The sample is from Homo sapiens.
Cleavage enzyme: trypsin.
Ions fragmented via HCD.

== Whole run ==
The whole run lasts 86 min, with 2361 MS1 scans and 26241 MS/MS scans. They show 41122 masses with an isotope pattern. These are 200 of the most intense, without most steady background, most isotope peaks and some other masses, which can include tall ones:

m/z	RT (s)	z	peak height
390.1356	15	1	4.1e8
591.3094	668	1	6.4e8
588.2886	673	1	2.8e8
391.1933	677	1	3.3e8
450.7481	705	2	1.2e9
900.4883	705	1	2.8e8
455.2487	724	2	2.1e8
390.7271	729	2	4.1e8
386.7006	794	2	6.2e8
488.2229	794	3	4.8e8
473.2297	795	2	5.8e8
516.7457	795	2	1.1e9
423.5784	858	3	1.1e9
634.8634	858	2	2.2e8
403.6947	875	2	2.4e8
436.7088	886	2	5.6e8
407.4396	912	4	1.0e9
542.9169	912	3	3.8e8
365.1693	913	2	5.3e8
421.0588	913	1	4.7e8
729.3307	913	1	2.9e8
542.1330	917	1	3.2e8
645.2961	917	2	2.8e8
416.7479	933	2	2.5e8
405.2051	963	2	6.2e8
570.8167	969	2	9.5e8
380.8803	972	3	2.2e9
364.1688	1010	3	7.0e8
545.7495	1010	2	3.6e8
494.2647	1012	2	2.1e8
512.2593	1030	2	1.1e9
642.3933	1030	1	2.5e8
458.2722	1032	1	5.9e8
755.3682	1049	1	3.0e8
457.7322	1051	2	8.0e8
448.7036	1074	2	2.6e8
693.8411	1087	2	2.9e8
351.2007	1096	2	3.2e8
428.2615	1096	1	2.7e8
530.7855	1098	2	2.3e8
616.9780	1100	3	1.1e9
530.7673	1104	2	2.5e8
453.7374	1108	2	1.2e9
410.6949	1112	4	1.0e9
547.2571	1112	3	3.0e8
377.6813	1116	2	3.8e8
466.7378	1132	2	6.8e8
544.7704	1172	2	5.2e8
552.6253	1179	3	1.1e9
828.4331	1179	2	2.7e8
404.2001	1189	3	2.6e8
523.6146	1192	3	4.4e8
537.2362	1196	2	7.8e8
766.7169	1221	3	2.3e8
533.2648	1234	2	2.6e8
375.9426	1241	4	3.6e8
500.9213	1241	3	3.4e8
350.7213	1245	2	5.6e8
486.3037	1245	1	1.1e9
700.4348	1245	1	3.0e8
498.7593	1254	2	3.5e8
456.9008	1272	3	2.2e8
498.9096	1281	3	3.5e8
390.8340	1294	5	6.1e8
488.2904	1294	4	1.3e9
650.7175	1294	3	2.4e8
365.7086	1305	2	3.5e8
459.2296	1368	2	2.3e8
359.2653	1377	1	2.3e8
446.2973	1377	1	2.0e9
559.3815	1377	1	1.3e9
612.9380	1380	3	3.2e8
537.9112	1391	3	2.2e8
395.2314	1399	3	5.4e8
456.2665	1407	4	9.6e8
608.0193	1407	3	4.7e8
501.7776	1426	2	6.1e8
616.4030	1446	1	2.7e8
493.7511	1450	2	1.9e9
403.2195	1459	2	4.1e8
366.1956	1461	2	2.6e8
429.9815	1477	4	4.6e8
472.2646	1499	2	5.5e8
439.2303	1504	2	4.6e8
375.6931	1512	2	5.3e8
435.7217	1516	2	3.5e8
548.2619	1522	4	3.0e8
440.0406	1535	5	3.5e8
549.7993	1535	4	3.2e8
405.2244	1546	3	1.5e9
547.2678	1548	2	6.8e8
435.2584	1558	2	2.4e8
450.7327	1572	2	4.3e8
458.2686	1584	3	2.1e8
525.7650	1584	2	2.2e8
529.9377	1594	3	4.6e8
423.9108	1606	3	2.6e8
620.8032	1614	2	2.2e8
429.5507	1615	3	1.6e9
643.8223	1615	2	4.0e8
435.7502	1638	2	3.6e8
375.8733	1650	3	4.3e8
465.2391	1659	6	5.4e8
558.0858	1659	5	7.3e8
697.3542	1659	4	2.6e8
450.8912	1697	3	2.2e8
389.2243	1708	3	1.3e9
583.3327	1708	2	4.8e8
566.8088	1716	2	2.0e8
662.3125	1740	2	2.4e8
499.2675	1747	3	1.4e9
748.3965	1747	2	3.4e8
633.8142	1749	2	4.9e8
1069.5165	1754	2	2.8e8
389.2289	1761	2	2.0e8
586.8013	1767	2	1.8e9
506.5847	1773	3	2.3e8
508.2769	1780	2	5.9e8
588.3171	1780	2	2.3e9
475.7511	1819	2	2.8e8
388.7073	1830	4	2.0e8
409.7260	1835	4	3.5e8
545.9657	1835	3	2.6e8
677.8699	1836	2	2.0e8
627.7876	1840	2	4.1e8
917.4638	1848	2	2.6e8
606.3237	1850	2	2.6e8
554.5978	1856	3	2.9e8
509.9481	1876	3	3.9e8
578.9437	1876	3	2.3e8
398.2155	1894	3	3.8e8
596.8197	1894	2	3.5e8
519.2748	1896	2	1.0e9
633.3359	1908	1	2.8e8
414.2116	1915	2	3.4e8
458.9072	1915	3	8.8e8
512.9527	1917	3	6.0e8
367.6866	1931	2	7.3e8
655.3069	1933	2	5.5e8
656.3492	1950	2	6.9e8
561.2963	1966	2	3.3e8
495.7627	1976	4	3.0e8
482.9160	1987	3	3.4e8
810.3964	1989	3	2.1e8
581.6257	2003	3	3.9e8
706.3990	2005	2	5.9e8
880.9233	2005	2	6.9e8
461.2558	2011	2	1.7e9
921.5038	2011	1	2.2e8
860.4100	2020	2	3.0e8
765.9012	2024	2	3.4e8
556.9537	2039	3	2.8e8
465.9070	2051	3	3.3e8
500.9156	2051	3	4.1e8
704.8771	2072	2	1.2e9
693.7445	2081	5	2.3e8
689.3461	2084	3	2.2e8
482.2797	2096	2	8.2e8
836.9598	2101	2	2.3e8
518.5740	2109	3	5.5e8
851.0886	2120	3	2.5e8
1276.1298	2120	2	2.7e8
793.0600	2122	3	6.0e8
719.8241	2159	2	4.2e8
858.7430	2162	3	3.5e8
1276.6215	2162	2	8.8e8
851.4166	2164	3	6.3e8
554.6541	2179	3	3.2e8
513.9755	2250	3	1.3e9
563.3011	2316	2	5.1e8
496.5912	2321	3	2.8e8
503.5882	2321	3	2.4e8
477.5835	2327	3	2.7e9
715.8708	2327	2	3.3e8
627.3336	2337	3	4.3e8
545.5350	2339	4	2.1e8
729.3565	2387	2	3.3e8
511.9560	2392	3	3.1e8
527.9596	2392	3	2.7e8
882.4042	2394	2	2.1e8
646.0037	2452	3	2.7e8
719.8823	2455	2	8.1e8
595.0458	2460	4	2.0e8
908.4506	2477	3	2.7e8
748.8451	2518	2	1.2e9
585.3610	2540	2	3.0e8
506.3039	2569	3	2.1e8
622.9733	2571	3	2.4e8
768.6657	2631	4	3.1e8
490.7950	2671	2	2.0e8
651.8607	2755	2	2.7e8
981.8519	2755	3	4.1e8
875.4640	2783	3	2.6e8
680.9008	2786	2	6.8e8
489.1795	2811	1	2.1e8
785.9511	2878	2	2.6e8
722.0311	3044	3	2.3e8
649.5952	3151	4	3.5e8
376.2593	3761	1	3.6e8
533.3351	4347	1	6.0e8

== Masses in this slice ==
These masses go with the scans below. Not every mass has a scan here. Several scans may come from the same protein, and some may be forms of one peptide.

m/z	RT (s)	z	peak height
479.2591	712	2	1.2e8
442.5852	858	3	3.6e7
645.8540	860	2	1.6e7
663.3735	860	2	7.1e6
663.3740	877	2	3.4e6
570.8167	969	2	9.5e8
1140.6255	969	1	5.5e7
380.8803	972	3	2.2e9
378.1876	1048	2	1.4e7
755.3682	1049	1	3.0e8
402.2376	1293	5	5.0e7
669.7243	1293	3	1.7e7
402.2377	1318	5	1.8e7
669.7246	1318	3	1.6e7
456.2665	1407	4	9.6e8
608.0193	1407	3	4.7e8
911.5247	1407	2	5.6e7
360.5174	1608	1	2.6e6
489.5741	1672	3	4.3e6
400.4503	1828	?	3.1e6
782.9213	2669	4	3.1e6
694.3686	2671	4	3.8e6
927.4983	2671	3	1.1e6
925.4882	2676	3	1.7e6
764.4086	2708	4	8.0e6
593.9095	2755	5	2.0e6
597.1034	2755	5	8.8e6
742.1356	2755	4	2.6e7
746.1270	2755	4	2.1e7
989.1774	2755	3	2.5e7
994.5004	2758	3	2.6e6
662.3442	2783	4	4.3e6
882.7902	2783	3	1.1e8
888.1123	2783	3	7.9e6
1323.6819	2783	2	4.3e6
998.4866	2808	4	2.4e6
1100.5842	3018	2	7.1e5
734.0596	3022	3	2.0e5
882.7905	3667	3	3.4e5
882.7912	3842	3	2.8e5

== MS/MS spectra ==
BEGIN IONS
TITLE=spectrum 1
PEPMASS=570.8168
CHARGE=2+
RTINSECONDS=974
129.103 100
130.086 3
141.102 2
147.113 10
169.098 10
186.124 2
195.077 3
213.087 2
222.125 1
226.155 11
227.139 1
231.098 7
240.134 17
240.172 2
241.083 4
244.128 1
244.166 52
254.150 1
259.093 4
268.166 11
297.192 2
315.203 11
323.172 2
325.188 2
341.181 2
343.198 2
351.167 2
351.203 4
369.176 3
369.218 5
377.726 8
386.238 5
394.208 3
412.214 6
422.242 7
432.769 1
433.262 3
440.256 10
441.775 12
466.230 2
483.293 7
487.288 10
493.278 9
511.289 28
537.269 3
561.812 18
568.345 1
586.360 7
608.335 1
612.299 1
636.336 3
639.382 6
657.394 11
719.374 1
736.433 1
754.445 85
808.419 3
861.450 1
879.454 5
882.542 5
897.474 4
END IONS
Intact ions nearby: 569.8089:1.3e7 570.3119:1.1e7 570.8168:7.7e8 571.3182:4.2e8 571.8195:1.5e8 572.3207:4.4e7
Candidate: EEKPAVTAAPK, confident, 99%
Peak labels:
* 129.103 = y1-H2O
* 130.086 = y1-NH3
* 141.102 = PA-CO internal
* 147.113 = y1
* 169.098 = PA internal
* 226.155 = y2-H2O
* 227.139 = y2-NH3
* 231.098 = a2
* 240.134 = AAP internal
* 241.083 = b2-H2O
* 244.128 = TAA internal
* 244.166 = y2
* 259.093 = b2
* 268.166 = PAV internal
* 297.192 = y3-H2O
* 315.203 = y3
* 341.181 = TAAP internal
* 343.198 = AVTA internal
* 369.176 = b3-H2O
* 369.218 = y4-NH3
* 377.726 = y8^2+
* 386.238 = y4
* 432.769 = y9-H2O^2+
* 433.262 = y9-NH3^2+
* 441.775 = y9^2+
* 466.230 = b4-H2O
* 487.288 = y5
* 511.289 = PAVTAA internal
* 537.269 = b5-H2O
* 561.812 = precursor-H2O^2+
* 568.345 = y6-H2O
* 586.360 = y6
* 636.336 = b6-H2O
* 639.382 = y7-H2O
* 657.394 = y7
* 736.433 = y8-H2O
* 754.445 = y8
* 808.419 = b8-H2O
* 879.454 = b9-H2O
* 882.542 = y9
* 897.474 = b9

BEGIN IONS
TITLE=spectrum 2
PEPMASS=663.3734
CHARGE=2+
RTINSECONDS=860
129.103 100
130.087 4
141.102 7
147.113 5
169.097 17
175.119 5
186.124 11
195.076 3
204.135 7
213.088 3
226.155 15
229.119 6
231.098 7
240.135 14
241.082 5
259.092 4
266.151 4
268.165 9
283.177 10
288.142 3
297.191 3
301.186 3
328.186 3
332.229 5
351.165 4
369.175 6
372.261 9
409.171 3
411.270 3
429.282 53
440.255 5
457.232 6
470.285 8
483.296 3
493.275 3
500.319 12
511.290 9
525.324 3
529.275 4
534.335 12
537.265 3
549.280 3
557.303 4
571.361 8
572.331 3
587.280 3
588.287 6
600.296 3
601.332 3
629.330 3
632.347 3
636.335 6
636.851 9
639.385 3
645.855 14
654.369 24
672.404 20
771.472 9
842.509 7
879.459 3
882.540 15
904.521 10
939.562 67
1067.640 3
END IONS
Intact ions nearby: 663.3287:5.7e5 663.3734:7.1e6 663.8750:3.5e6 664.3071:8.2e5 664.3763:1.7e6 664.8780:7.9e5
Compared with scan 1, the neutral mass is about 185.11 Da heavier. Shared peaks include that scan's b2 and y1. Shifted by that mass: scan 1's y2 to 429.282 (y3 here), y3 to 500.319 (y4 here), y4 to 571.361 (y5 here), y5 to 672.404 (y6 here), y6 to 771.472 (y7 here).
Candidate: EEKPAVTAAPK[Carbamidomethyl]K, leaning, 75%
Peak labels:
* 129.103 = y1-H2O
* 130.087 = y1-NH3
* 141.102 = PA-CO internal
* 147.113 = y1
* 169.097 = PA internal
* 226.155 = KP internal
* 231.098 = a2
* 240.135 = AAP internal
* 241.082 = b2-H2O
* 259.092 = b2
* 268.165 = PAV internal
* 283.177 = PK[Carbamidomethyl] internal
* 297.191 = KPA internal
* 332.229 = y2
* 369.175 = b3-H2O
* 411.270 = y3-H2O
* 429.282 = y3
* 470.285 = y9^2+
* 483.296 = y4-NH3
* 500.319 = y4
* 511.290 = PAVTAA internal
* 525.324 = y10-H2O^2+
* 534.335 = y10^2+
* 537.265 = b5-H2O
* 571.361 = y5
* 636.335 = b6-H2O
* 654.369 = precursor-H2O^2+
* 672.404 = y6
* 771.472 = y7
* 842.509 = y8
* 879.459 = b9-H2O
* 939.562 = y9

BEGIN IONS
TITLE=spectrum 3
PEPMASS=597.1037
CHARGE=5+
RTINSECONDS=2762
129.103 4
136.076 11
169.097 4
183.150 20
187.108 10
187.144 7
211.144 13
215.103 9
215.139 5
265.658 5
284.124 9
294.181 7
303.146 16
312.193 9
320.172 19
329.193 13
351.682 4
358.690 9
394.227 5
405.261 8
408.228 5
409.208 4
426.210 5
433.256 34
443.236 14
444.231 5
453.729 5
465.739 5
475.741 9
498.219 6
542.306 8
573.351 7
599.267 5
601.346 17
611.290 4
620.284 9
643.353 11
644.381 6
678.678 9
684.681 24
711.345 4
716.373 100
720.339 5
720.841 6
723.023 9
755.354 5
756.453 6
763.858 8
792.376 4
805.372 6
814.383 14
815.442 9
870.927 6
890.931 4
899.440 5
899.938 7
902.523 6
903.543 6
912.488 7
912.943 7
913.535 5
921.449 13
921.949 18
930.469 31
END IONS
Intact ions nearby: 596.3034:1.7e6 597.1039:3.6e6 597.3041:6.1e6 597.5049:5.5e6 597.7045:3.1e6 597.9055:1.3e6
Candidate: YRIPADVDPLTITSSLSSDGVLTVNGPR with a calcium ion in place of two protons (+37.947 Da) (unlocalised), fairly confident, 90%
Peak labels:
* 136.076 = imm Y
* 169.097 = PA internal
* 183.150 = IP-CO internal
* 187.108 = DV-CO internal
* 187.144 = LT-CO internal
* 211.144 = IP internal
* 215.103 = DV internal
* 215.139 = LT internal
* 265.658 = b4^2+
* 284.124 = PAD internal
* 294.181 = PLT-H2O internal
* 303.146 = b2-NH3
* 312.193 = PLT internal
* 320.172 = b2
* 329.193 = y3
* 358.690 = b6^2+
* 405.261 = a3
* 408.228 = b7^2+
* 426.210 = y4-NH3
* 433.256 = b3
* 443.236 = y4
* 465.739 = b8^2+
* 498.219 = PADVD internal
* 542.306 = y5
* 573.351 = a5
* 601.346 = b5
* 620.284 = y12^2+
* 643.353 = y6
* 711.345 = y14-H2O^2+
* 716.373 = b6
* 720.339 = y14^2+
* 720.841 = y14^2+ 13C
* 755.354 = y15-NH3^2+
* 763.858 = y15^2+
* 805.372 = y16-H2O^2+
* 814.383 = y16^2+
* 815.442 = b7
* 870.927 = y17^2+
* 912.943 = y18-NH3^2+
* 921.449 = y18^2+
* 921.949 = y18^2+ 13C
* 930.469 = b8

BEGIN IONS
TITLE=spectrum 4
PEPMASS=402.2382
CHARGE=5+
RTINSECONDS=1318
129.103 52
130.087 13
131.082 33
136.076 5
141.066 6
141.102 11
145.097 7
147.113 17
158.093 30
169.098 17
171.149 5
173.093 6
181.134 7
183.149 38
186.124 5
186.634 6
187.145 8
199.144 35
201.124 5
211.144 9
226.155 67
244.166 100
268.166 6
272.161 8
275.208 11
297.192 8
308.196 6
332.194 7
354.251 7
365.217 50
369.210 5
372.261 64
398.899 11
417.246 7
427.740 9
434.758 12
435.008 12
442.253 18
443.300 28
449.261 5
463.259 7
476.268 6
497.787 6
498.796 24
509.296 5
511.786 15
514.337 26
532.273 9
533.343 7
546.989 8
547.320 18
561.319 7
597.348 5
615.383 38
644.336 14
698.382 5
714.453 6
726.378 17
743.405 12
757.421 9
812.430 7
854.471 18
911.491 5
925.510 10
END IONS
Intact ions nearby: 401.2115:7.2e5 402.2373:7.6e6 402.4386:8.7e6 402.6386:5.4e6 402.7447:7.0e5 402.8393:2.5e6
Candidate: [Carbamidomethyl]-TIPITREEKPAVTAAPKK, leaning, 75%
Peak labels:
* 129.103 = y1-H2O
* 130.087 = y1-NH3
* 131.082 = a1
* 147.113 = y1
* 186.634 = y3^2+
* 244.166 = a2
* 268.166 = PAV internal
* 272.161 = b2
* 275.208 = y2
* 297.192 = KPA internal
* 308.196 = y6^2+
* 354.251 = y3-H2O
* 369.210 = b3
* 372.261 = y3
* 443.300 = y4
* 509.296 = y14^3+
* 514.337 = y5
* 546.989 = y15^3+
* 615.383 = y6
* 714.453 = y7
* 726.378 = PITREE internal

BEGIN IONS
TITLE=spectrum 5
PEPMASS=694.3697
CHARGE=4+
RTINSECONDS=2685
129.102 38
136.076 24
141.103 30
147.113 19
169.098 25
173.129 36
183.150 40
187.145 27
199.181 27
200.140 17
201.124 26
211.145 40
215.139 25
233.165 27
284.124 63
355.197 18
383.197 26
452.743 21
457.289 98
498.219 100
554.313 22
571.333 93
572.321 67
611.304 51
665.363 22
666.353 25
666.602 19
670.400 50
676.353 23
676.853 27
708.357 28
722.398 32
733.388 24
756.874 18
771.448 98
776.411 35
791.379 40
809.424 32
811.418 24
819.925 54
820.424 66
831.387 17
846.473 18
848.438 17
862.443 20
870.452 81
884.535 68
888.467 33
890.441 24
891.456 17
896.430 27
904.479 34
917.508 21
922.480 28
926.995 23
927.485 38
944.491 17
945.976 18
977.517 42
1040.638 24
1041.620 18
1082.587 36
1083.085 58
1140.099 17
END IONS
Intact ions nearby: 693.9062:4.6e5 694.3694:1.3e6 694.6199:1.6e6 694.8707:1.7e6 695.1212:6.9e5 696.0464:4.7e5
Candidate: IPADVDPLTITSSLSSDGVLTVNGPRK + a sodium ion in place of a proton (+21.982 Da) (site open), fairly confident, 90%
Peak labels:
* 129.102 = y1-H2O
* 141.103 = PA-CO internal
* 147.113 = y1
* 169.098 = PA internal
* 173.129 = SL-CO internal
* 183.150 = a2
* 187.145 = LT-CO internal
* 201.124 = SL internal
* 211.145 = b2
* 215.139 = LT internal
* 284.124 = PAD internal
* 383.197 = PADV internal
* 457.289 = y4
* 498.219 = PADVD internal
* 571.333 = y5
* 611.304 = b6
* 670.400 = y6
* 676.353 = y13^2+
* 676.853 = y13^2+ 13C
* 708.357 = b7
* 771.448 = y7
* 776.411 = y15^2+
* 811.418 = y16-NH3^2+
* 819.925 = y16^2+
* 820.424 = y16^2+ 13C
* 870.452 = y17^2+
* 884.535 = y8
* 904.479 = b9-H2O
* 926.995 = y18^2+
* 977.517 = y19^2+
* 1082.587 = y21^2+
* 1083.085 = y21^2+ 13C
* 1140.099 = y22^2+

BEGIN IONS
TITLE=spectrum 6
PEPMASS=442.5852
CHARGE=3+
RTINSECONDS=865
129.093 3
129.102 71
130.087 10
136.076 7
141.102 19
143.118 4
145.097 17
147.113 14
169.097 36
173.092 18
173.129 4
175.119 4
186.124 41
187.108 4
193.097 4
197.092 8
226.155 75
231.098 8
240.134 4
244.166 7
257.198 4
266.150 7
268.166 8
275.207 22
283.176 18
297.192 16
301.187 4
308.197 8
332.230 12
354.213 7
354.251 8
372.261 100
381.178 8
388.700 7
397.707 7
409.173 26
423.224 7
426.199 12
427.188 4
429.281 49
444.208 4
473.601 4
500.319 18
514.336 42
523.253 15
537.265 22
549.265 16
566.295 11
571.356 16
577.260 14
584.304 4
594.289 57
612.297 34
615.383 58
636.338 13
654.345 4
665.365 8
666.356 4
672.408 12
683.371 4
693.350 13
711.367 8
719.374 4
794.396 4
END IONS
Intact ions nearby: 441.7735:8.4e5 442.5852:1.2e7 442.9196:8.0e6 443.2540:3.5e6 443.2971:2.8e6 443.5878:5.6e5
Candidate: EEK[Carbamidomethyl]PAVTAAPKK, doubtful, 20%; or [Carbamidomethyl]-EEKPAVTAAPKK, doubtful, 20%; or EE[Carbamidomethyl]KPAVTAAPKK, doubtful, 20%; or E[Carbamidomethyl]EKPAVTAAPKK, doubtful, 15%
Same sequence; the site is what is uncertain.
Peak labels (top candidate):
* 129.102 = y1-H2O
* 130.087 = y1-NH3
* 147.113 = y1
* 231.098 = a2
* 240.134 = AAP internal
* 257.198 = y2-H2O
* 268.166 = PAV internal
* 275.207 = y2
* 297.192 = APK internal
* 308.197 = y6^2+
* 354.213 = K[Carbamidomethyl]PA internal
* 354.251 = y3-H2O
* 372.261 = y3
* 397.707 = b7-H2O^2+
* 426.199 = b3-H2O
* 444.208 = b3
* 514.336 = y5
* 523.253 = b4-H2O
* 584.304 = a5
* 594.289 = b5-H2O
* 612.297 = b5
* 615.383 = y6
* 683.371 = a6
* 693.350 = b6-H2O
* 711.367 = b6

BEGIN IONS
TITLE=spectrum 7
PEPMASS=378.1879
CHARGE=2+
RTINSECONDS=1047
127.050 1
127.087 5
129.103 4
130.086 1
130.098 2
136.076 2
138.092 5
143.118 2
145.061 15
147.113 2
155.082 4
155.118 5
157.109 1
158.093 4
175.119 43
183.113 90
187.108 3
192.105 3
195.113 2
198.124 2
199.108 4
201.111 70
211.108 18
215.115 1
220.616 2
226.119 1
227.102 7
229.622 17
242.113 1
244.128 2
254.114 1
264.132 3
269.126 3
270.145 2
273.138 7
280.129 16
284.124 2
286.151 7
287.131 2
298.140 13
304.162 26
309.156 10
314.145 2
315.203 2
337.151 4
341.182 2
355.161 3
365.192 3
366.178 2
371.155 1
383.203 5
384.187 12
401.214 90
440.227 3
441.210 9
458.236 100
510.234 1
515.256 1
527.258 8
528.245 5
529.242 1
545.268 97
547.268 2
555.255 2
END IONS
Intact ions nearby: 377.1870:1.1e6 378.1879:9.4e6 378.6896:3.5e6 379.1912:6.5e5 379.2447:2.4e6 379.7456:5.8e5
Candidate: [Gln->pyro-Glu]-QVSGPER, confident, 99%
Peak labels:
* 127.050 = SG-H2O internal
* 127.087 = GP-CO internal
* 145.061 = SG internal
* 155.082 = GP internal
* 157.109 = y1-H2O
* 158.093 = y1-NH3
* 175.119 = y1
* 183.113 = a2
* 187.108 = VS internal
* 199.108 = PE-CO internal
* 211.108 = b2
* 220.616 = y4-H2O^2+
* 226.119 = VSG-H2O internal
* 227.102 = PE internal
* 229.622 = y4^2+
* 242.113 = SGP internal
* 244.128 = VSG internal
* 264.132 = y5-H2O^2+
* 270.145 = a3
* 273.138 = y5^2+
* 280.129 = b3-H2O
* 284.124 = GPE internal
* 286.151 = y2-H2O
* 298.140 = b3
* 304.162 = y2
* 337.151 = b4-H2O
* 341.182 = VSGP internal
* 355.161 = b4
* 371.155 = SGPE internal
* 383.203 = y3-H2O
* 384.187 = y3-NH3
* 401.214 = y3
* 440.227 = y4-H2O
* 441.210 = y4-NH3
* 458.236 = y4
* 527.258 = y5-H2O
* 528.245 = y5-NH3
* 545.268 = y5

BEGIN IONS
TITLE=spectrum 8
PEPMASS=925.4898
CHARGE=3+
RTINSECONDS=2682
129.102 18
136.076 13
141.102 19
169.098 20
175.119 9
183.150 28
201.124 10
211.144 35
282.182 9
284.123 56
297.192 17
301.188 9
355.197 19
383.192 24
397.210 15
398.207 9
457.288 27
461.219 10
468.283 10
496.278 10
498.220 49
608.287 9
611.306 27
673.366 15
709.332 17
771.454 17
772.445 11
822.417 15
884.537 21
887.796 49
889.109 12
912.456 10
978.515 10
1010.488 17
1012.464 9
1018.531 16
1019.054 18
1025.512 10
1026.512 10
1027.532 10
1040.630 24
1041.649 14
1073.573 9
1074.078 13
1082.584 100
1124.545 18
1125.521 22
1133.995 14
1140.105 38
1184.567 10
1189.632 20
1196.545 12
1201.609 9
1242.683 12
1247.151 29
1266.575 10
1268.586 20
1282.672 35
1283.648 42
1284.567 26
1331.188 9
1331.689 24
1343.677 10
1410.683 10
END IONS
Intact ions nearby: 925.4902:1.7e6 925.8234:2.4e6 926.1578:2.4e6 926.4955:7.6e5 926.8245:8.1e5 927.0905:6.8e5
Candidate: unassigned

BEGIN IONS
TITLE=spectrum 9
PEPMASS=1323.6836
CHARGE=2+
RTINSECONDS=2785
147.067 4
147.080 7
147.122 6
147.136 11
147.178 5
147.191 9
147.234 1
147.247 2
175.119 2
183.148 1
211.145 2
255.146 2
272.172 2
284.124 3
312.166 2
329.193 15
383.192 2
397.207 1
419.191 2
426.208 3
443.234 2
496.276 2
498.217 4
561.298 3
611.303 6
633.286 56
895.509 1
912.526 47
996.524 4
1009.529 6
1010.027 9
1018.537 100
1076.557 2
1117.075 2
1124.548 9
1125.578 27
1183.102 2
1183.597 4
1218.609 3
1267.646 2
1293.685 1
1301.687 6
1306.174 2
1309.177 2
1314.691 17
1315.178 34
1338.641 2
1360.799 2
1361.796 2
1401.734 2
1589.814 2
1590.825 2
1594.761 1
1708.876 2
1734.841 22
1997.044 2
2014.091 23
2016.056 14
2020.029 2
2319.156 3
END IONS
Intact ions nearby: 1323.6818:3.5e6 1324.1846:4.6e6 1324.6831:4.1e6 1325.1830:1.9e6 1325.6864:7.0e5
Compared with scan 5, this peptide measures about 128.10 Da lighter. Recurring here: scan 5's b2. Moved by the same mass: that scan's y4 to 329.193 (y3 here), y5 to 443.234 (y4 here).
Candidate: IPADVDPLTITSSLSSDGVLTVNGPR with a sodium ion in place of a proton (+21.982 Da) (unlocalised), fairly confident, 90%
Peak labels:
* 175.119 = y1
* 183.148 = a2
* 211.145 = b2
* 255.146 = y2-NH3
* 272.172 = y2
* 284.124 = PAD internal
* 312.166 = y3-NH3
* 329.193 = y3
* 383.192 = PADV internal
* 397.207 = b4
* 426.208 = y4-NH3
* 443.234 = y4
* 496.276 = b5
* 633.286 = b6
* 895.509 = y9-NH3
* 912.526 = y9
* 1117.075 = y22-NH3^2+
* 1125.578 = y22^2+
* 1183.102 = y23^2+
* 1183.597 = y12-H2O
* 1218.609 = y24^2+
* 1314.691 = y13
* 1315.178 = precursor-NH3^2+
* 1401.734 = y14
* 1589.814 = y16
* 1590.825 = y16 13C
* 1734.841 = b17
* 1997.044 = y20-NH3
* 2014.091 = y20

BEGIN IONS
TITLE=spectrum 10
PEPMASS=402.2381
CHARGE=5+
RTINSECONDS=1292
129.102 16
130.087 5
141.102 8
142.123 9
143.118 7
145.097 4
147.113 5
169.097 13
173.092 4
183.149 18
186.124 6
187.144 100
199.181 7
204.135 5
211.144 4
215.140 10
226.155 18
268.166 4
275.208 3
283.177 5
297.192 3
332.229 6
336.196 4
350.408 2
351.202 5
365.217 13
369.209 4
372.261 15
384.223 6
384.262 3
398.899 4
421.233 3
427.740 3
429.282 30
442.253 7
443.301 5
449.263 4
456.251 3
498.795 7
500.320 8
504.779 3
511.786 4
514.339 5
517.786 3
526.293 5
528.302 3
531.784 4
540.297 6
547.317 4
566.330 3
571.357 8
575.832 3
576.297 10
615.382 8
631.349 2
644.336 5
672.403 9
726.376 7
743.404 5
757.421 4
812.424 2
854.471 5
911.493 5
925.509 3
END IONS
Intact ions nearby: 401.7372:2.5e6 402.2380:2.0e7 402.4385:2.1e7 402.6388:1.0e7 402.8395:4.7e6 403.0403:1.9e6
Candidate: [Carbamidomethyl]-TIPITREEKPAVTAAPKK, doubtful, 15%; or TIPITREEKPAVTAAPK[Carbamidomethyl]K, doubtful, 15%
Same sequence; the site is what is uncertain.
Peak labels (top candidate):
* 129.102 = y1-H2O
* 130.087 = y1-NH3
* 147.113 = y1
* 275.208 = y2
* 351.202 = b3-H2O
* 369.209 = b3
* 372.261 = y3
* 443.301 = y4
* 514.339 = y5
* 615.382 = y6

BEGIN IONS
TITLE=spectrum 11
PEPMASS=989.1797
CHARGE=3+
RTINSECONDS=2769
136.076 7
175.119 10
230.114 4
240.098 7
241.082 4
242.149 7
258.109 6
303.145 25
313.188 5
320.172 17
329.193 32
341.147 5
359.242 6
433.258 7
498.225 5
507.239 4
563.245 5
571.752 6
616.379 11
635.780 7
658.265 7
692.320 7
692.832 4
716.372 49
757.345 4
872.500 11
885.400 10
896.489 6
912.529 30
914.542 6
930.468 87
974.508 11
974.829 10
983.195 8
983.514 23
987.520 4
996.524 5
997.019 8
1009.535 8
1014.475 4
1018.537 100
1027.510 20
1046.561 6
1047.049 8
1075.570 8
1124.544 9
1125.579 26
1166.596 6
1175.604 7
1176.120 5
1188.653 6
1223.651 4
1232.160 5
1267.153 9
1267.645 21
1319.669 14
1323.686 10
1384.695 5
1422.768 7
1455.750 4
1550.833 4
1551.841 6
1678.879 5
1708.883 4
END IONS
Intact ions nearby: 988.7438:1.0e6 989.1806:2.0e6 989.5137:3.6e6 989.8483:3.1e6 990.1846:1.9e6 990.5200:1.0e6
Candidate: YRIPADVDPLTITSSLSSDGVLTVNGPR with a sodium ion in place of a proton (+21.982 Da) (unlocalised), tentative, 40%
Peak labels:
* 136.076 = imm Y
* 175.119 = y1
* 303.145 = b2-NH3
* 320.172 = b2
* 329.193 = y3
* 433.258 = b3
* 716.372 = b6
* 912.529 = y9
* 930.468 = b8
* 983.514 = precursor-NH3^3+
* 1009.535 = y20-H2O^2+
* 1018.537 = y20^2+
* 1125.579 = y22^2+
* 1223.651 = b11-H2O
* 1267.153 = y25^2+
* 1267.645 = y25^2+ 13C
* 1319.669 = y13-NH3
* 1323.686 = y26^2+

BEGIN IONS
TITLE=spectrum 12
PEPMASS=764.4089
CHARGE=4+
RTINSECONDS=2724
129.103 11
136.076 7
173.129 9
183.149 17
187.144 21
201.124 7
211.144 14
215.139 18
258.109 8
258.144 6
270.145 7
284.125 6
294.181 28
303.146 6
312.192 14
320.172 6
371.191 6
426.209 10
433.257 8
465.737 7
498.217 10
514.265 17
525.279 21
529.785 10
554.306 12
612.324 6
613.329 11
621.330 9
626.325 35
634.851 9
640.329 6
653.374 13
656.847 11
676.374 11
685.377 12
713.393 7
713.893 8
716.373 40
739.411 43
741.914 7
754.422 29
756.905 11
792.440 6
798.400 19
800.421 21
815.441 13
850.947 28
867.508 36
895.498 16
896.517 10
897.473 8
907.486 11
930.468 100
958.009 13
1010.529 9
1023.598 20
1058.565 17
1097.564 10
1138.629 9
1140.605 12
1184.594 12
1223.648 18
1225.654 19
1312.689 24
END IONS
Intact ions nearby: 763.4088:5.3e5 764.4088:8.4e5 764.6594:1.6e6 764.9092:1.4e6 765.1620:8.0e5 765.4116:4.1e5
Relative to scan 3, this peptide measures about 73.12 Da heavier. Recurring here: scan 3's b2, b3, b6, b7, b8 and b8^2+. Shifted by that mass, divided by the ion's charge: scan 3's y12^2+ to 656.847 (y13^2+ here), y14^2+ to 756.905 (y15^2+ here), y15^2+ to 800.421 (y16^2+ here), y16^2+ to 850.947 (y17^2+ here), y17^2+ to 907.486 (y18^2+ here).
Candidate: YRIPADVDPLTITSSLSSDGVLTVN[Ammonia-loss]GPRK, leaning, 70%
Peak labels:
* 129.103 = y1-H2O
* 136.076 = imm Y
* 173.129 = SL-CO internal
* 183.149 = IP-CO internal
* 187.144 = LT-CO internal
* 201.124 = SL internal
* 211.144 = IP internal
* 215.139 = LT internal
* 284.125 = PAD internal
* 294.181 = PLT-H2O internal
* 303.146 = b2-NH3
* 312.192 = PLT internal
* 320.172 = b2
* 433.257 = b3
* 465.737 = b8^2+
* 498.217 = PADVD internal
* 514.265 = b9^2+
* 554.306 = y5
* 612.324 = b11-H2O^2+
* 613.329 = y12^2+
* 621.330 = b11^2+
* 653.374 = y6
* 656.847 = y13^2+
* 713.393 = y14^2+
* 713.893 = y14^2+ 13C
* 716.373 = b6
* 754.422 = y7
* 756.905 = y15^2+
* 800.421 = y16^2+
* 815.441 = b7
* 850.947 = y17^2+
* 867.508 = y8
* 907.486 = y18^2+
* 930.468 = b8
* 958.009 = y19^2+
* 1023.598 = y10
* 1138.629 = y11
* 1140.605 = b10
* 1223.648 = b11-H2O
* 1225.654 = y12
* 1312.689 = y13

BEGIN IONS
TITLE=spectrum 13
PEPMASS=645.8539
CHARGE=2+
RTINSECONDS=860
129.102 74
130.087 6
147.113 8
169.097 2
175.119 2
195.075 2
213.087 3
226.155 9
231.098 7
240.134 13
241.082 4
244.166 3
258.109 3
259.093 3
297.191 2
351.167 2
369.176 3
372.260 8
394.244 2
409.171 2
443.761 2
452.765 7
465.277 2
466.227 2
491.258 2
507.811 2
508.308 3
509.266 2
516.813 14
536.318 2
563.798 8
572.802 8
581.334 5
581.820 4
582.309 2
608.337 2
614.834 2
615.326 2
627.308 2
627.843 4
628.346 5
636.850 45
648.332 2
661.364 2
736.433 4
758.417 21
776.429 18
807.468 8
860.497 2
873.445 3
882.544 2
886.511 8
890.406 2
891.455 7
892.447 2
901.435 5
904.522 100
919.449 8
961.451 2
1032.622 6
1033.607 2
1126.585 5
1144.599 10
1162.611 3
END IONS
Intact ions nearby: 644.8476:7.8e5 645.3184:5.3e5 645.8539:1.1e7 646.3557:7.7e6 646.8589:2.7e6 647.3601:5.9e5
Candidate: unidentified

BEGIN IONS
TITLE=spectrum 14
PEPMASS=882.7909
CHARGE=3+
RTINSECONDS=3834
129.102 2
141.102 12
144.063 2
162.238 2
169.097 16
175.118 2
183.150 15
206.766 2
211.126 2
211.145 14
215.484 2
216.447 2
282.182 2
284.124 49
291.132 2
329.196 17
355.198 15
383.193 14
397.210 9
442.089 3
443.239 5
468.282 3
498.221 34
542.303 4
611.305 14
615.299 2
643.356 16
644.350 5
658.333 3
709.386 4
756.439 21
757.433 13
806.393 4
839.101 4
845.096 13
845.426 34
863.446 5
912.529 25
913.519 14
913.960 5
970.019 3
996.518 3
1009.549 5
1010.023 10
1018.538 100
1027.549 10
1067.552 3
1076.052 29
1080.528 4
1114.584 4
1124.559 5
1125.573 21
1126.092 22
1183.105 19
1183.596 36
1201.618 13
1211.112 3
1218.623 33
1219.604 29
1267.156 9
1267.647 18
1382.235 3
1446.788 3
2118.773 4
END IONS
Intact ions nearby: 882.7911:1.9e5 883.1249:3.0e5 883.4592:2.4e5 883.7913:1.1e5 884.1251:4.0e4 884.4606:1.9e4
Candidate: unknown

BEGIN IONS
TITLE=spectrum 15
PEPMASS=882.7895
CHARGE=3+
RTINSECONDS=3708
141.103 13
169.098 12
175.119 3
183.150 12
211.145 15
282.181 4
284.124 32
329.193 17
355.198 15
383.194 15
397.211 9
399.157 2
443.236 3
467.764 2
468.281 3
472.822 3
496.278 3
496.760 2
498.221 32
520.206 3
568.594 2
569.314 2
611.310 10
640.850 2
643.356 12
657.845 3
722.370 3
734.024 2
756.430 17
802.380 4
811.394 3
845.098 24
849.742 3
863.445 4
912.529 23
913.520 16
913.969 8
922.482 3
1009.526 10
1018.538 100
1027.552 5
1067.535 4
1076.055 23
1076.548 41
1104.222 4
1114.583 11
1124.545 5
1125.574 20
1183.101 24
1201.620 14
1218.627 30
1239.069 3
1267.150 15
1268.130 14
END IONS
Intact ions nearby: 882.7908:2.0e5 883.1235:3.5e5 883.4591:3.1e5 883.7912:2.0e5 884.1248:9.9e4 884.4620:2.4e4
Candidate: no confident match

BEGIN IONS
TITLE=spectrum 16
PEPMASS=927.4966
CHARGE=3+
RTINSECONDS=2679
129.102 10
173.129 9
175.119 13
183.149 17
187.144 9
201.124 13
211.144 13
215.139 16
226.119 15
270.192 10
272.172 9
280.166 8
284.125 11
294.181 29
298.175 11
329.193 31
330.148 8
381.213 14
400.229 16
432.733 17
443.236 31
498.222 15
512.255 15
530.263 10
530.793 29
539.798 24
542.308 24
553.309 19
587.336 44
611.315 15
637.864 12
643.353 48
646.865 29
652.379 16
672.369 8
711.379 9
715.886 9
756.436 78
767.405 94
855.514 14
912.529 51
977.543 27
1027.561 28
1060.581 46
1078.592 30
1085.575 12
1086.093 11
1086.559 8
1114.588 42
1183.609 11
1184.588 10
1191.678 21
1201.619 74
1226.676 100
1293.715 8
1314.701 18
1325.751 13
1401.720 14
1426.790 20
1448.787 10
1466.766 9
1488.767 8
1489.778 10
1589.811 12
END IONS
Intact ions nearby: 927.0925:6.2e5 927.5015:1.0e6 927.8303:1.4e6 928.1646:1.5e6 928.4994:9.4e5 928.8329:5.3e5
Compared with scan 9, the neutral mass is about 134.12 Da heavier. Recurring here: scan 9's y1, y2, y3, y4, y9, y13 and y16. Moved by the same mass: that scan's b6 to 767.405 (b7 here).
Candidate: RIPADVDPLTITSSLSSDGVLTVNGPR, confident, 99%
Peak labels:
* 173.129 = SL-CO internal
* 175.119 = y1
* 183.149 = IP-CO internal
* 187.144 = LT-CO internal
* 201.124 = SL internal
* 211.144 = IP internal
* 215.139 = LT internal
* 270.192 = b2
* 272.172 = y2
* 284.125 = PAD internal
* 329.193 = y3
* 432.733 = b8^2+
* 443.236 = y4
* 498.222 = PADVD internal
* 530.793 = b10-H2O^2+
* 539.798 = b10^2+
* 542.308 = y5
* 553.309 = b5
* 587.336 = b11-H2O^2+
* 637.864 = b12-H2O^2+
* 643.353 = y6
* 646.865 = b12^2+
* 652.379 = b6
* 756.436 = y7
* 767.405 = b7
* 912.529 = y9
* 977.543 = b9
* 1027.561 = y10
* 1060.581 = b10-H2O
* 1078.592 = b10
* 1114.588 = y11
* 1183.609 = y12-H2O
* 1184.588 = y12-NH3
* 1191.678 = b11
* 1201.619 = y12
* 1314.701 = y13
* 1448.787 = b14-H2O
* 1488.767 = y15
* 1489.778 = y15 13C
* 1589.811 = y16

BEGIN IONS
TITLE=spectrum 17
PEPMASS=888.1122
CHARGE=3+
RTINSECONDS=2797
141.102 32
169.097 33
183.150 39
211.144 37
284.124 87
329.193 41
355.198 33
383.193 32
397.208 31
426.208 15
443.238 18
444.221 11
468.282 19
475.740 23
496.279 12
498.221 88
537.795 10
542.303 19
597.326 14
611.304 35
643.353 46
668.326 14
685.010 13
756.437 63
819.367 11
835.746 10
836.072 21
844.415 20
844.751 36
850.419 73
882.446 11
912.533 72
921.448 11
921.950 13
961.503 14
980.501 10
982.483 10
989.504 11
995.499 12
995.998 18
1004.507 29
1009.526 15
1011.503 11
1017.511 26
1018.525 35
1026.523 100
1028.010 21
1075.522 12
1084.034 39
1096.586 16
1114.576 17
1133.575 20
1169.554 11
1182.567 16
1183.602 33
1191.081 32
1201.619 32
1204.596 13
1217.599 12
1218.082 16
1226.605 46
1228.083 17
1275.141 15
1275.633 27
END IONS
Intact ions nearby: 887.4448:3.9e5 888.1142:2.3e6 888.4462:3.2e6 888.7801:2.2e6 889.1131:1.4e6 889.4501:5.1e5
Candidate: unassigned

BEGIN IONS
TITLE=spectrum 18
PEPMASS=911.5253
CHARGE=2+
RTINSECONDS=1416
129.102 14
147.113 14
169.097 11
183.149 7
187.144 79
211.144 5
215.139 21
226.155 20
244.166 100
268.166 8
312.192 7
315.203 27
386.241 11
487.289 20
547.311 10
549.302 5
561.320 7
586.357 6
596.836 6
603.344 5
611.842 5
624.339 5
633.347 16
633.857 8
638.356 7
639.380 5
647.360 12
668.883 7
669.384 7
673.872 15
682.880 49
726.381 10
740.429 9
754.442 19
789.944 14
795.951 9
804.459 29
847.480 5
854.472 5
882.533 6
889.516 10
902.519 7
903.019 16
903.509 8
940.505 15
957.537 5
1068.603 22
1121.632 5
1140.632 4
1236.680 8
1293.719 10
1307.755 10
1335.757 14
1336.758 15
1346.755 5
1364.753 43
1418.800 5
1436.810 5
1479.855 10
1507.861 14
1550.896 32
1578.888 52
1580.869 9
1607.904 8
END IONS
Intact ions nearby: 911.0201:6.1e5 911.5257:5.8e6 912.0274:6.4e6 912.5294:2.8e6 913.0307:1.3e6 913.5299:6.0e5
Against scan 1, this peptide measures about 681.42 Da heavier. The peaks in common include that scan's y1, y2, y3, y4, y5, y6, y8 and y9. Moved by the same mass: scan 1's b2 to 940.505 (b8 here), b9 to 1578.888 (b15 here).
Candidate: TIPITREEKPAVTAAPK, confident, 99%
Peak labels:
* 129.102 = y1-H2O
* 147.113 = y1
* 169.097 = PA internal
* 183.149 = IP-CO internal
* 187.144 = a2
* 211.144 = IP internal
* 215.139 = b2
* 226.155 = y2-H2O
* 244.166 = y2
* 268.166 = PAV internal
* 312.192 = b3
* 315.203 = y3
* 386.241 = y4
* 487.289 = y5
* 586.357 = y6
* 639.380 = y7-H2O
* 726.381 = PITREE internal
* 754.442 = y8
* 789.944 = b15^2+
* 795.951 = y15-NH3^2+
* 804.459 = y15^2+
* 882.533 = y9
* 902.519 = precursor-H2O^2+
* 903.019 = precursor-NH3^2+
* 940.505 = b8
* 1068.603 = b9
* 1140.632 = y11
* 1236.680 = b11
* 1335.757 = b12
* 1336.758 = b12 13C
* 1418.800 = b13-H2O
* 1436.810 = b13
* 1479.855 = a14
* 1507.861 = b14
* 1550.896 = a15
* 1578.888 = b15
* 1607.904 = y15

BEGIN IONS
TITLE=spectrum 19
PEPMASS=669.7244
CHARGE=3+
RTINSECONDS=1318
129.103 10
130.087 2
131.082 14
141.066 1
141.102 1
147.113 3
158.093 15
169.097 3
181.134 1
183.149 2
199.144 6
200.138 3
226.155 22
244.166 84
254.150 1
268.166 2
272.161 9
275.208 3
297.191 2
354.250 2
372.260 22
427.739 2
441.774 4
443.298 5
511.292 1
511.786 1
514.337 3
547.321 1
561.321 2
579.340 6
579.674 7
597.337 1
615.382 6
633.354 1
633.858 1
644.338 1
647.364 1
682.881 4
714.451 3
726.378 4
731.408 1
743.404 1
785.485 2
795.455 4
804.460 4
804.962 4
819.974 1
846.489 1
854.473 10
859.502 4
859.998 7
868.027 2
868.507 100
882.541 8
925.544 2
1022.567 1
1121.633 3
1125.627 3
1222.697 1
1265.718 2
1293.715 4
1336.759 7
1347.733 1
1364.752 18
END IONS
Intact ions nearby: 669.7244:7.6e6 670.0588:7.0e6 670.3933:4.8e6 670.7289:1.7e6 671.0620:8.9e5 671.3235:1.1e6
Candidate: [Carbamidomethyl]-TIPITREEKPAVTAAPKK, leaning, 70%
Peak labels:
* 129.103 = y1-H2O
* 130.087 = y1-NH3
* 131.082 = a1
* 141.102 = PA-CO internal
* 147.113 = y1
* 169.097 = PA internal
* 226.155 = KP internal
* 244.166 = a2
* 254.150 = b2-H2O
* 268.166 = PAV internal
* 272.161 = b2
* 275.208 = y2
* 297.191 = KPA internal
* 354.250 = y3-H2O
* 372.260 = y3
* 441.774 = y9^2+
* 443.298 = y4
* 514.337 = y5
* 579.340 = y16^3+
* 579.674 = y16^3+ 13C
* 597.337 = PITRE internal
* 615.382 = y6
* 647.364 = b11^2+
* 714.451 = y7
* 726.378 = PITREE internal
* 785.485 = y8
* 819.974 = y15^2+
* 859.502 = y16-H2O^2+
* 859.998 = y16-NH3^2+
* 868.507 = y16^2+
* 882.541 = y9
* 1125.627 = b9
* 1265.718 = a11
* 1293.715 = b11

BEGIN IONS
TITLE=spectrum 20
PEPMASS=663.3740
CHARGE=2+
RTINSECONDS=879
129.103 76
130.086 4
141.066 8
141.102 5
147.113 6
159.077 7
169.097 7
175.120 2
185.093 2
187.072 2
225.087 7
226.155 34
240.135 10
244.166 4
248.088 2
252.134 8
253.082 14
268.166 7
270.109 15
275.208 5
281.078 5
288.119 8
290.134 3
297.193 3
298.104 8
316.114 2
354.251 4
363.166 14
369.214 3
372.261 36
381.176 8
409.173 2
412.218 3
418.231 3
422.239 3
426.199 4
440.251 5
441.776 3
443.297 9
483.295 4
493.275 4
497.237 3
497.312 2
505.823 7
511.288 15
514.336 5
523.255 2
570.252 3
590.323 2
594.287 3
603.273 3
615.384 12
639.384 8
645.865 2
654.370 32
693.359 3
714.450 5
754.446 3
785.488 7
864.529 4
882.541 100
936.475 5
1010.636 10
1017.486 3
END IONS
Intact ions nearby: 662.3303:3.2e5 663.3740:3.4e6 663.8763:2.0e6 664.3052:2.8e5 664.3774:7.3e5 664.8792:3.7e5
Candidate: [Carbamidomethyl]-EEKPAVTAAPKK, leaning, 75%; or E[Carbamidomethyl]EKPAVTAAPKK, doubtful, 10%; or EE[Carbamidomethyl]KPAVTAAPKK, doubtful, 5%
Same sequence; the site is what is uncertain.
Peak labels (top candidate):
* 129.103 = y1-H2O
* 130.086 = y1-NH3
* 141.102 = PA-CO internal
* 147.113 = y1
* 159.077 = a1
* 169.097 = PA internal
* 187.072 = b1
* 226.155 = KP internal
* 240.135 = AAP internal
* 268.166 = PAV internal
* 275.208 = y2
* 288.119 = a2
* 297.193 = KPA internal
* 298.104 = b2-H2O
* 316.114 = b2
* 354.251 = y3-H2O
* 369.214 = PAVT internal
* 372.261 = y3
* 426.199 = b3-H2O
* 440.251 = PAVTA internal
* 441.776 = y9^2+
* 443.297 = y4
* 497.312 = y5-NH3
* 505.823 = y10^2+
* 511.288 = PAVTAA internal
* 514.336 = y5
* 523.255 = b4-H2O
* 590.323 = b11^2+
* 594.287 = b5-H2O
* 615.384 = y6
* 654.370 = precursor-H2O^2+
* 693.359 = b6-H2O
* 714.450 = y7
* 785.488 = y8
* 864.529 = y9-H2O
* 882.541 = y9
* 936.475 = b9-H2O
* 1010.636 = y10

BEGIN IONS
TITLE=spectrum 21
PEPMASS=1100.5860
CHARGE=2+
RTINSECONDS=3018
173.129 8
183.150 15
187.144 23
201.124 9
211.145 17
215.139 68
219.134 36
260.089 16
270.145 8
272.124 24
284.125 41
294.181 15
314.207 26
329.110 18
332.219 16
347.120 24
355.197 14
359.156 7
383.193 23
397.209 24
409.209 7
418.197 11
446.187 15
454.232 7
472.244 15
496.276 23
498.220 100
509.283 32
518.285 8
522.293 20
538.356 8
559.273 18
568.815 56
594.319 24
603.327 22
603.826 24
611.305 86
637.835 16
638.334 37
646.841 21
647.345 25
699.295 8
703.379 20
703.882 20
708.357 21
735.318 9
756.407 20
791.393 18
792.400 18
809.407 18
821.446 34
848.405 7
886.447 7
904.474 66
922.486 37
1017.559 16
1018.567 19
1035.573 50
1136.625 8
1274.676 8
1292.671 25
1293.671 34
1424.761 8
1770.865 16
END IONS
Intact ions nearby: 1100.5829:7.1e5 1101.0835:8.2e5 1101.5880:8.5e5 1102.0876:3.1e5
Compared with scan 9, this peptide measures about 446.20 Da lighter. The peaks in common include that scan's b2, b4 and b5.
Candidate: IPADVDPLTITSSLSSDGVLTV, confident, 99%
Peak labels:
* 183.150 = a2
* 201.124 = y2-H2O
* 211.145 = b2
* 219.134 = y2
* 260.089 = SDG internal
* 272.124 = DGV internal
* 284.125 = PAD internal
* 314.207 = y3-H2O
* 332.219 = y3
* 347.120 = SSDG internal
* 359.156 = SDGV internal
* 383.193 = PADV internal
* 397.209 = b4
* 496.276 = b5
* 498.220 = PADVD internal
* 611.305 = b6
* 708.357 = b7
* 821.446 = b8
* 904.474 = b9-H2O
* 922.486 = b9
* 1017.559 = b10-H2O
* 1018.567 = b10-H2O 13C
* 1035.573 = b10
* 1136.625 = b11
* 1292.671 = b13-H2O
* 1293.671 = b13-H2O 13C

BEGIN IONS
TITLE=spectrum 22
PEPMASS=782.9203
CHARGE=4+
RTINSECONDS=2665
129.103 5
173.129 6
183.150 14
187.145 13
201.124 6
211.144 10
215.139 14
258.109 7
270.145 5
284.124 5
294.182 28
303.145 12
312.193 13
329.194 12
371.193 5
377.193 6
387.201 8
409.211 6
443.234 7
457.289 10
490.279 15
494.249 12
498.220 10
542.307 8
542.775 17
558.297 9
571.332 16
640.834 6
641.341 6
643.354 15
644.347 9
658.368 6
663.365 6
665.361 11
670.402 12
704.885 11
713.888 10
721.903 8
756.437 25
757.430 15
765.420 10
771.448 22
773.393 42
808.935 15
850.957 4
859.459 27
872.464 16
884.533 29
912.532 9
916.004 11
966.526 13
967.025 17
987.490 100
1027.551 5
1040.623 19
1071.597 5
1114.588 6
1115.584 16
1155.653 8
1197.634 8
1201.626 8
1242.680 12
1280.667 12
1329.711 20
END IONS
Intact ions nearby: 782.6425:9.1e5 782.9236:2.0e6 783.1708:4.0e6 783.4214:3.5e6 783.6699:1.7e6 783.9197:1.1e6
Relative to scan 5, the neutral mass is about 354.20 Da heavier. The peaks in common include scan 5's y4, y5, y6, y7 and y8.
Candidate: [Carbamidomethyl]-YRIPADVDPLTITSSLSSDGVLTVNGPRK, leaning, 70%
Peak labels:
* 129.103 = y1-H2O
* 173.129 = SL-CO internal
* 183.150 = IP-CO internal
* 187.145 = LT-CO internal
* 201.124 = SL internal
* 211.144 = IP internal
* 215.139 = LT internal
* 284.124 = PAD internal
* 294.182 = PLT-H2O internal
* 312.193 = PLT internal
* 377.193 = b2
* 387.201 = b6^2+
* 457.289 = y4
* 490.279 = b3
* 494.249 = b8^2+
* 498.220 = PADVD internal
* 542.775 = b9^2+
* 571.332 = y5
* 640.834 = b11-H2O^2+
* 641.341 = b5-NH3
* 658.368 = b5
* 665.361 = y13^2+
* 670.402 = y6
* 721.903 = y14^2+
* 765.420 = y15^2+
* 771.448 = y7
* 773.393 = b6
* 808.935 = y16^2+
* 859.459 = y17^2+
* 872.464 = b7
* 884.533 = y8
* 916.004 = y18^2+
* 966.526 = y19^2+
* 967.025 = y19^2+ 13C
* 987.490 = b8
* 1040.623 = y10
* 1071.597 = y21^2+
* 1155.653 = y11
* 1197.634 = b10
* 1242.680 = y12
* 1280.667 = b11-H2O
* 1329.711 = y13

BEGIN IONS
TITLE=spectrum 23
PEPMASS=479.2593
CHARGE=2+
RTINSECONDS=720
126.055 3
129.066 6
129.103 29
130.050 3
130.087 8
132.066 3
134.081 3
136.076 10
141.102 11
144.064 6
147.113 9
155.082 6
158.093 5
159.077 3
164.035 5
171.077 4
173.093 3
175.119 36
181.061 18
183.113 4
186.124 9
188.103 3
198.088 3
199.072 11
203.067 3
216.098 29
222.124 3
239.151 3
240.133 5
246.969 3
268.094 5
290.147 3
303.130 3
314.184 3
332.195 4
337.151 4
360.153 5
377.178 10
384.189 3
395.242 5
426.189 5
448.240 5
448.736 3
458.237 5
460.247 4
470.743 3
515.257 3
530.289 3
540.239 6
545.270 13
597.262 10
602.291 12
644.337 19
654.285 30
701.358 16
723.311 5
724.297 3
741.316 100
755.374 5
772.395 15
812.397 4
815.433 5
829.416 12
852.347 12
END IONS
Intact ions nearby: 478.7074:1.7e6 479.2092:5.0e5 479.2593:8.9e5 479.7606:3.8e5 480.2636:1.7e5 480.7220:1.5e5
Candidate: [Carbamidomethyl]-KQVSGPER, doubtful, 35%; or KQVSGPE[Carbamidomethyl]R, doubtful, 25%; or K[Carbamidomethyl]QVSGPER, doubtful, 10%
Same sequence; the site is what is uncertain.
Peak labels (top candidate):
* 158.093 = y1-NH3
* 175.119 = y1
* 186.124 = b1
* 314.184 = b2
* 384.189 = y3-NH3
* 395.242 = b3-H2O
* 458.237 = y4
* 470.743 = precursor-NH3^2+
* 545.270 = y5
* 644.337 = y6
* 755.374 = y7-NH3
* 772.395 = y7

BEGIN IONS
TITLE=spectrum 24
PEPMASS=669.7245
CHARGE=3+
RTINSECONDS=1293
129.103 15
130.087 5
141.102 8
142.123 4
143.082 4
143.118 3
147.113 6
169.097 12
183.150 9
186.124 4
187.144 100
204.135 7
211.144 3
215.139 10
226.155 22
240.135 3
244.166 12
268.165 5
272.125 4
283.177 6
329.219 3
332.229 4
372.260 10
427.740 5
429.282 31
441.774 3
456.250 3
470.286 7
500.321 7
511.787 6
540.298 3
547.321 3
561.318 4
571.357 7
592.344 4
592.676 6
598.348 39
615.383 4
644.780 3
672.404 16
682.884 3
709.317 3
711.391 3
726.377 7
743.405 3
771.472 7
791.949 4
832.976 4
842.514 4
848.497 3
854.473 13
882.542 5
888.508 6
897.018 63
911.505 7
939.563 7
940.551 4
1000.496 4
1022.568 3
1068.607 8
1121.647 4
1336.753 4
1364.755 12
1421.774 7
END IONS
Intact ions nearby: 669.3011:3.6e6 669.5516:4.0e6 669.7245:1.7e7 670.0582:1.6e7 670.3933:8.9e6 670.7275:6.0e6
Candidate: no confident match

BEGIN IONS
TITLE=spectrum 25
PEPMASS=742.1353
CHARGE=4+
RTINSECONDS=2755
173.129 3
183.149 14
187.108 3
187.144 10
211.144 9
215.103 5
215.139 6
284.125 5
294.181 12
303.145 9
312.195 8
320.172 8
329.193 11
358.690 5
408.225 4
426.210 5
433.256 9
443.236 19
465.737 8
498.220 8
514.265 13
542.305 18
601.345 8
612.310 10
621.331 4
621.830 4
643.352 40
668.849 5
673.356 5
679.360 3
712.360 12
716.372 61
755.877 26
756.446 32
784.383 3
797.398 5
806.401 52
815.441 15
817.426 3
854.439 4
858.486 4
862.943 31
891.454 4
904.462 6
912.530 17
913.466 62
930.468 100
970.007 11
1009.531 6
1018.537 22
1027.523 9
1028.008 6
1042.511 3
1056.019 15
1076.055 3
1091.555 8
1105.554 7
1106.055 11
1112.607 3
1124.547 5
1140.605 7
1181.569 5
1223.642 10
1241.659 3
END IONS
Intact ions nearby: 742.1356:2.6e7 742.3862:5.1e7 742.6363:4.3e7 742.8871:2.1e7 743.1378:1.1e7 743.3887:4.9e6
Relative to scan 9, this peptide measures about 319.16 Da heavier. The peaks in common include scan 9's y3, y4 and y9. Shifted by that mass: scan 9's b4 to 716.372 (b6 here), b5 to 815.441 (b7 here).
Candidate: YRIPADVDPLTITSSLSSDGVLTVNGPR with a sodium ion in place of a proton (+21.982 Da); the site is not settled, fairly confident, 90%
Peak labels:
* 183.149 = IP-CO internal
* 187.108 = DV-CO internal
* 187.144 = LT-CO internal
* 211.144 = IP internal
* 215.103 = DV internal
* 215.139 = LT internal
* 284.125 = PAD internal
* 303.145 = b2-NH3
* 320.172 = b2
* 329.193 = y3
* 358.690 = b6^2+
* 408.225 = b7^2+
* 426.210 = y4-NH3
* 433.256 = b3
* 443.236 = y4
* 465.737 = b8^2+
* 498.220 = PADVD internal
* 514.265 = b9^2+
* 542.305 = y5
* 601.345 = b5
* 621.331 = b11^2+
* 621.830 = b11^2+ 13C
* 643.352 = y6
* 668.849 = y13^2+
* 712.360 = y14^2+
* 716.372 = b6
* 755.877 = y15^2+
* 797.398 = y16-H2O^2+
* 806.401 = y16^2+
* 815.441 = b7
* 862.943 = y17^2+
* 904.462 = y18-H2O^2+
* 912.530 = y9
* 913.466 = y18^2+
* 930.468 = b8
* 970.007 = y19^2+
* 1009.531 = y20-H2O^2+
* 1018.537 = y20^2+
* 1027.523 = b9
* 1056.019 = b20^2+
* 1076.055 = y21^2+
* 1105.554 = b21^2+
* 1106.055 = b21^2+ 13C
* 1112.607 = a10
* 1140.605 = b10
* 1223.642 = b11-H2O
* 1241.659 = b11

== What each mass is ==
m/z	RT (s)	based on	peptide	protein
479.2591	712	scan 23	[Carbamidomethyl]-KQVSGPER (only a guess)	CRYAB, if the peptide is right
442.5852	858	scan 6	EEK[Carbamidomethyl]PAVTAAPKK (only a guess)	CRYAB, if the peptide is right
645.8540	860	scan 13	not assigned	-
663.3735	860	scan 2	EEKPAVTAAPK[Carbamidomethyl]K (uncertain)	CRYAB, if the peptide is right
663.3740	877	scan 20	[Carbamidomethyl]-EEKPAVTAAPKK (site uncertain)	CRYAB
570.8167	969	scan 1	EEKPAVTAAPK	CRYAB
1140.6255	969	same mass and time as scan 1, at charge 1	EEKPAVTAAPK	CRYAB
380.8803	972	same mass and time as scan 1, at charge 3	EEKPAVTAAPK	CRYAB
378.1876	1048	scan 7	[Gln->pyro-Glu]-QVSGPER	CRYAB
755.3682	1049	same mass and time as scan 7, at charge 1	[Gln->pyro-Glu]-QVSGPER	CRYAB
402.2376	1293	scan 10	[Carbamidomethyl]-TIPITREEKPAVTAAPKK (only a guess)	CRYAB, if the peptide is right
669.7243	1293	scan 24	not assigned	-
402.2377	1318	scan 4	[Carbamidomethyl]-TIPITREEKPAVTAAPKK (uncertain)	CRYAB, if the peptide is right
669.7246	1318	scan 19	[Carbamidomethyl]-TIPITREEKPAVTAAPKK (uncertain)	CRYAB, if the peptide is right
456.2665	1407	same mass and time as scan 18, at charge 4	TIPITREEKPAVTAAPK	CRYAB
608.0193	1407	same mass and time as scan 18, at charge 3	TIPITREEKPAVTAAPK	CRYAB
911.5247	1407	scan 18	TIPITREEKPAVTAAPK	CRYAB
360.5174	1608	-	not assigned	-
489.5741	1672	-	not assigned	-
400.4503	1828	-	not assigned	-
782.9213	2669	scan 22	[Carbamidomethyl]-YRIPADVDPLTITSSLSSDGVLTVNGPRK (uncertain)	CRYAB, if the peptide is right
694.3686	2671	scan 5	IPADVDPLTITSSLSSDGVLTVNGPRK plus a sodium ion in place of a proton (+21.982 Da), site not determined	CRYAB
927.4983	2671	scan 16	RIPADVDPLTITSSLSSDGVLTVNGPR	CRYAB
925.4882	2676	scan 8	not assigned	-
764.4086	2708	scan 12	YRIPADVDPLTITSSLSSDGVLTVN[Ammonia-loss]GPRK (uncertain)	CRYAB, if the peptide is right
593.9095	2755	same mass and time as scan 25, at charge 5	YRIPADVDPLTITSSLSSDGVLTVNGPR, carrying a sodium ion in place of a proton (+21.982 Da) at an undetermined site	CRYAB
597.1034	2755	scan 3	YRIPADVDPLTITSSLSSDGVLTVNGPR and a calcium ion in place of two protons (+37.947 Da), position not fixed by the fragments	CRYAB
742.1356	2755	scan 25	YRIPADVDPLTITSSLSSDGVLTVNGPR + a sodium ion in place of a proton (+21.982 Da) (site open)	CRYAB
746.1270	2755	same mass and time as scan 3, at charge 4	YRIPADVDPLTITSSLSSDGVLTVNGPR and a calcium ion in place of two protons (+37.947 Da), position not fixed by the fragments	CRYAB
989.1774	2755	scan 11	YRIPADVDPLTITSSLSSDGVLTVNGPR plus a sodium ion in place of a proton (+21.982 Da), site not determined (only a guess)	CRYAB, if the peptide is right
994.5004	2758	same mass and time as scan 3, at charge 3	YRIPADVDPLTITSSLSSDGVLTVNGPR plus a calcium ion in place of two protons (+37.947 Da), site not determined	CRYAB
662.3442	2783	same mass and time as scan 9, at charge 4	IPADVDPLTITSSLSSDGVLTVNGPR and a sodium ion in place of a proton (+21.982 Da), position not fixed by the fragments	CRYAB
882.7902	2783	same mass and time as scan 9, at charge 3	IPADVDPLTITSSLSSDGVLTVNGPR with a sodium ion in place of a proton (+21.982 Da) (unlocalised)	CRYAB
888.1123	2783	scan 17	not assigned	-
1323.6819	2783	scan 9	IPADVDPLTITSSLSSDGVLTVNGPR with a sodium ion in place of a proton (+21.982 Da); the site is not settled	CRYAB
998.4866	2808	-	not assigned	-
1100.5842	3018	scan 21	IPADVDPLTITSSLSSDGVLTV	CRYAB
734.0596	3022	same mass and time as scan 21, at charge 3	IPADVDPLTITSSLSSDGVLTV	CRYAB
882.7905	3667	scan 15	not assigned	-
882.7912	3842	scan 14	not assigned	-

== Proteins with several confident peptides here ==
- Scans 1, 3, 5, 7, 9, 16, 18, 20, 21 and 25: 9 peptides of Alpha-crystallin B chain (CRYAB, P02511). These scans cover residues 122-175 of its 175 residues. Scans 2, 4, 6, 10, 11, 12, 19, 22 and 23 may belong here too.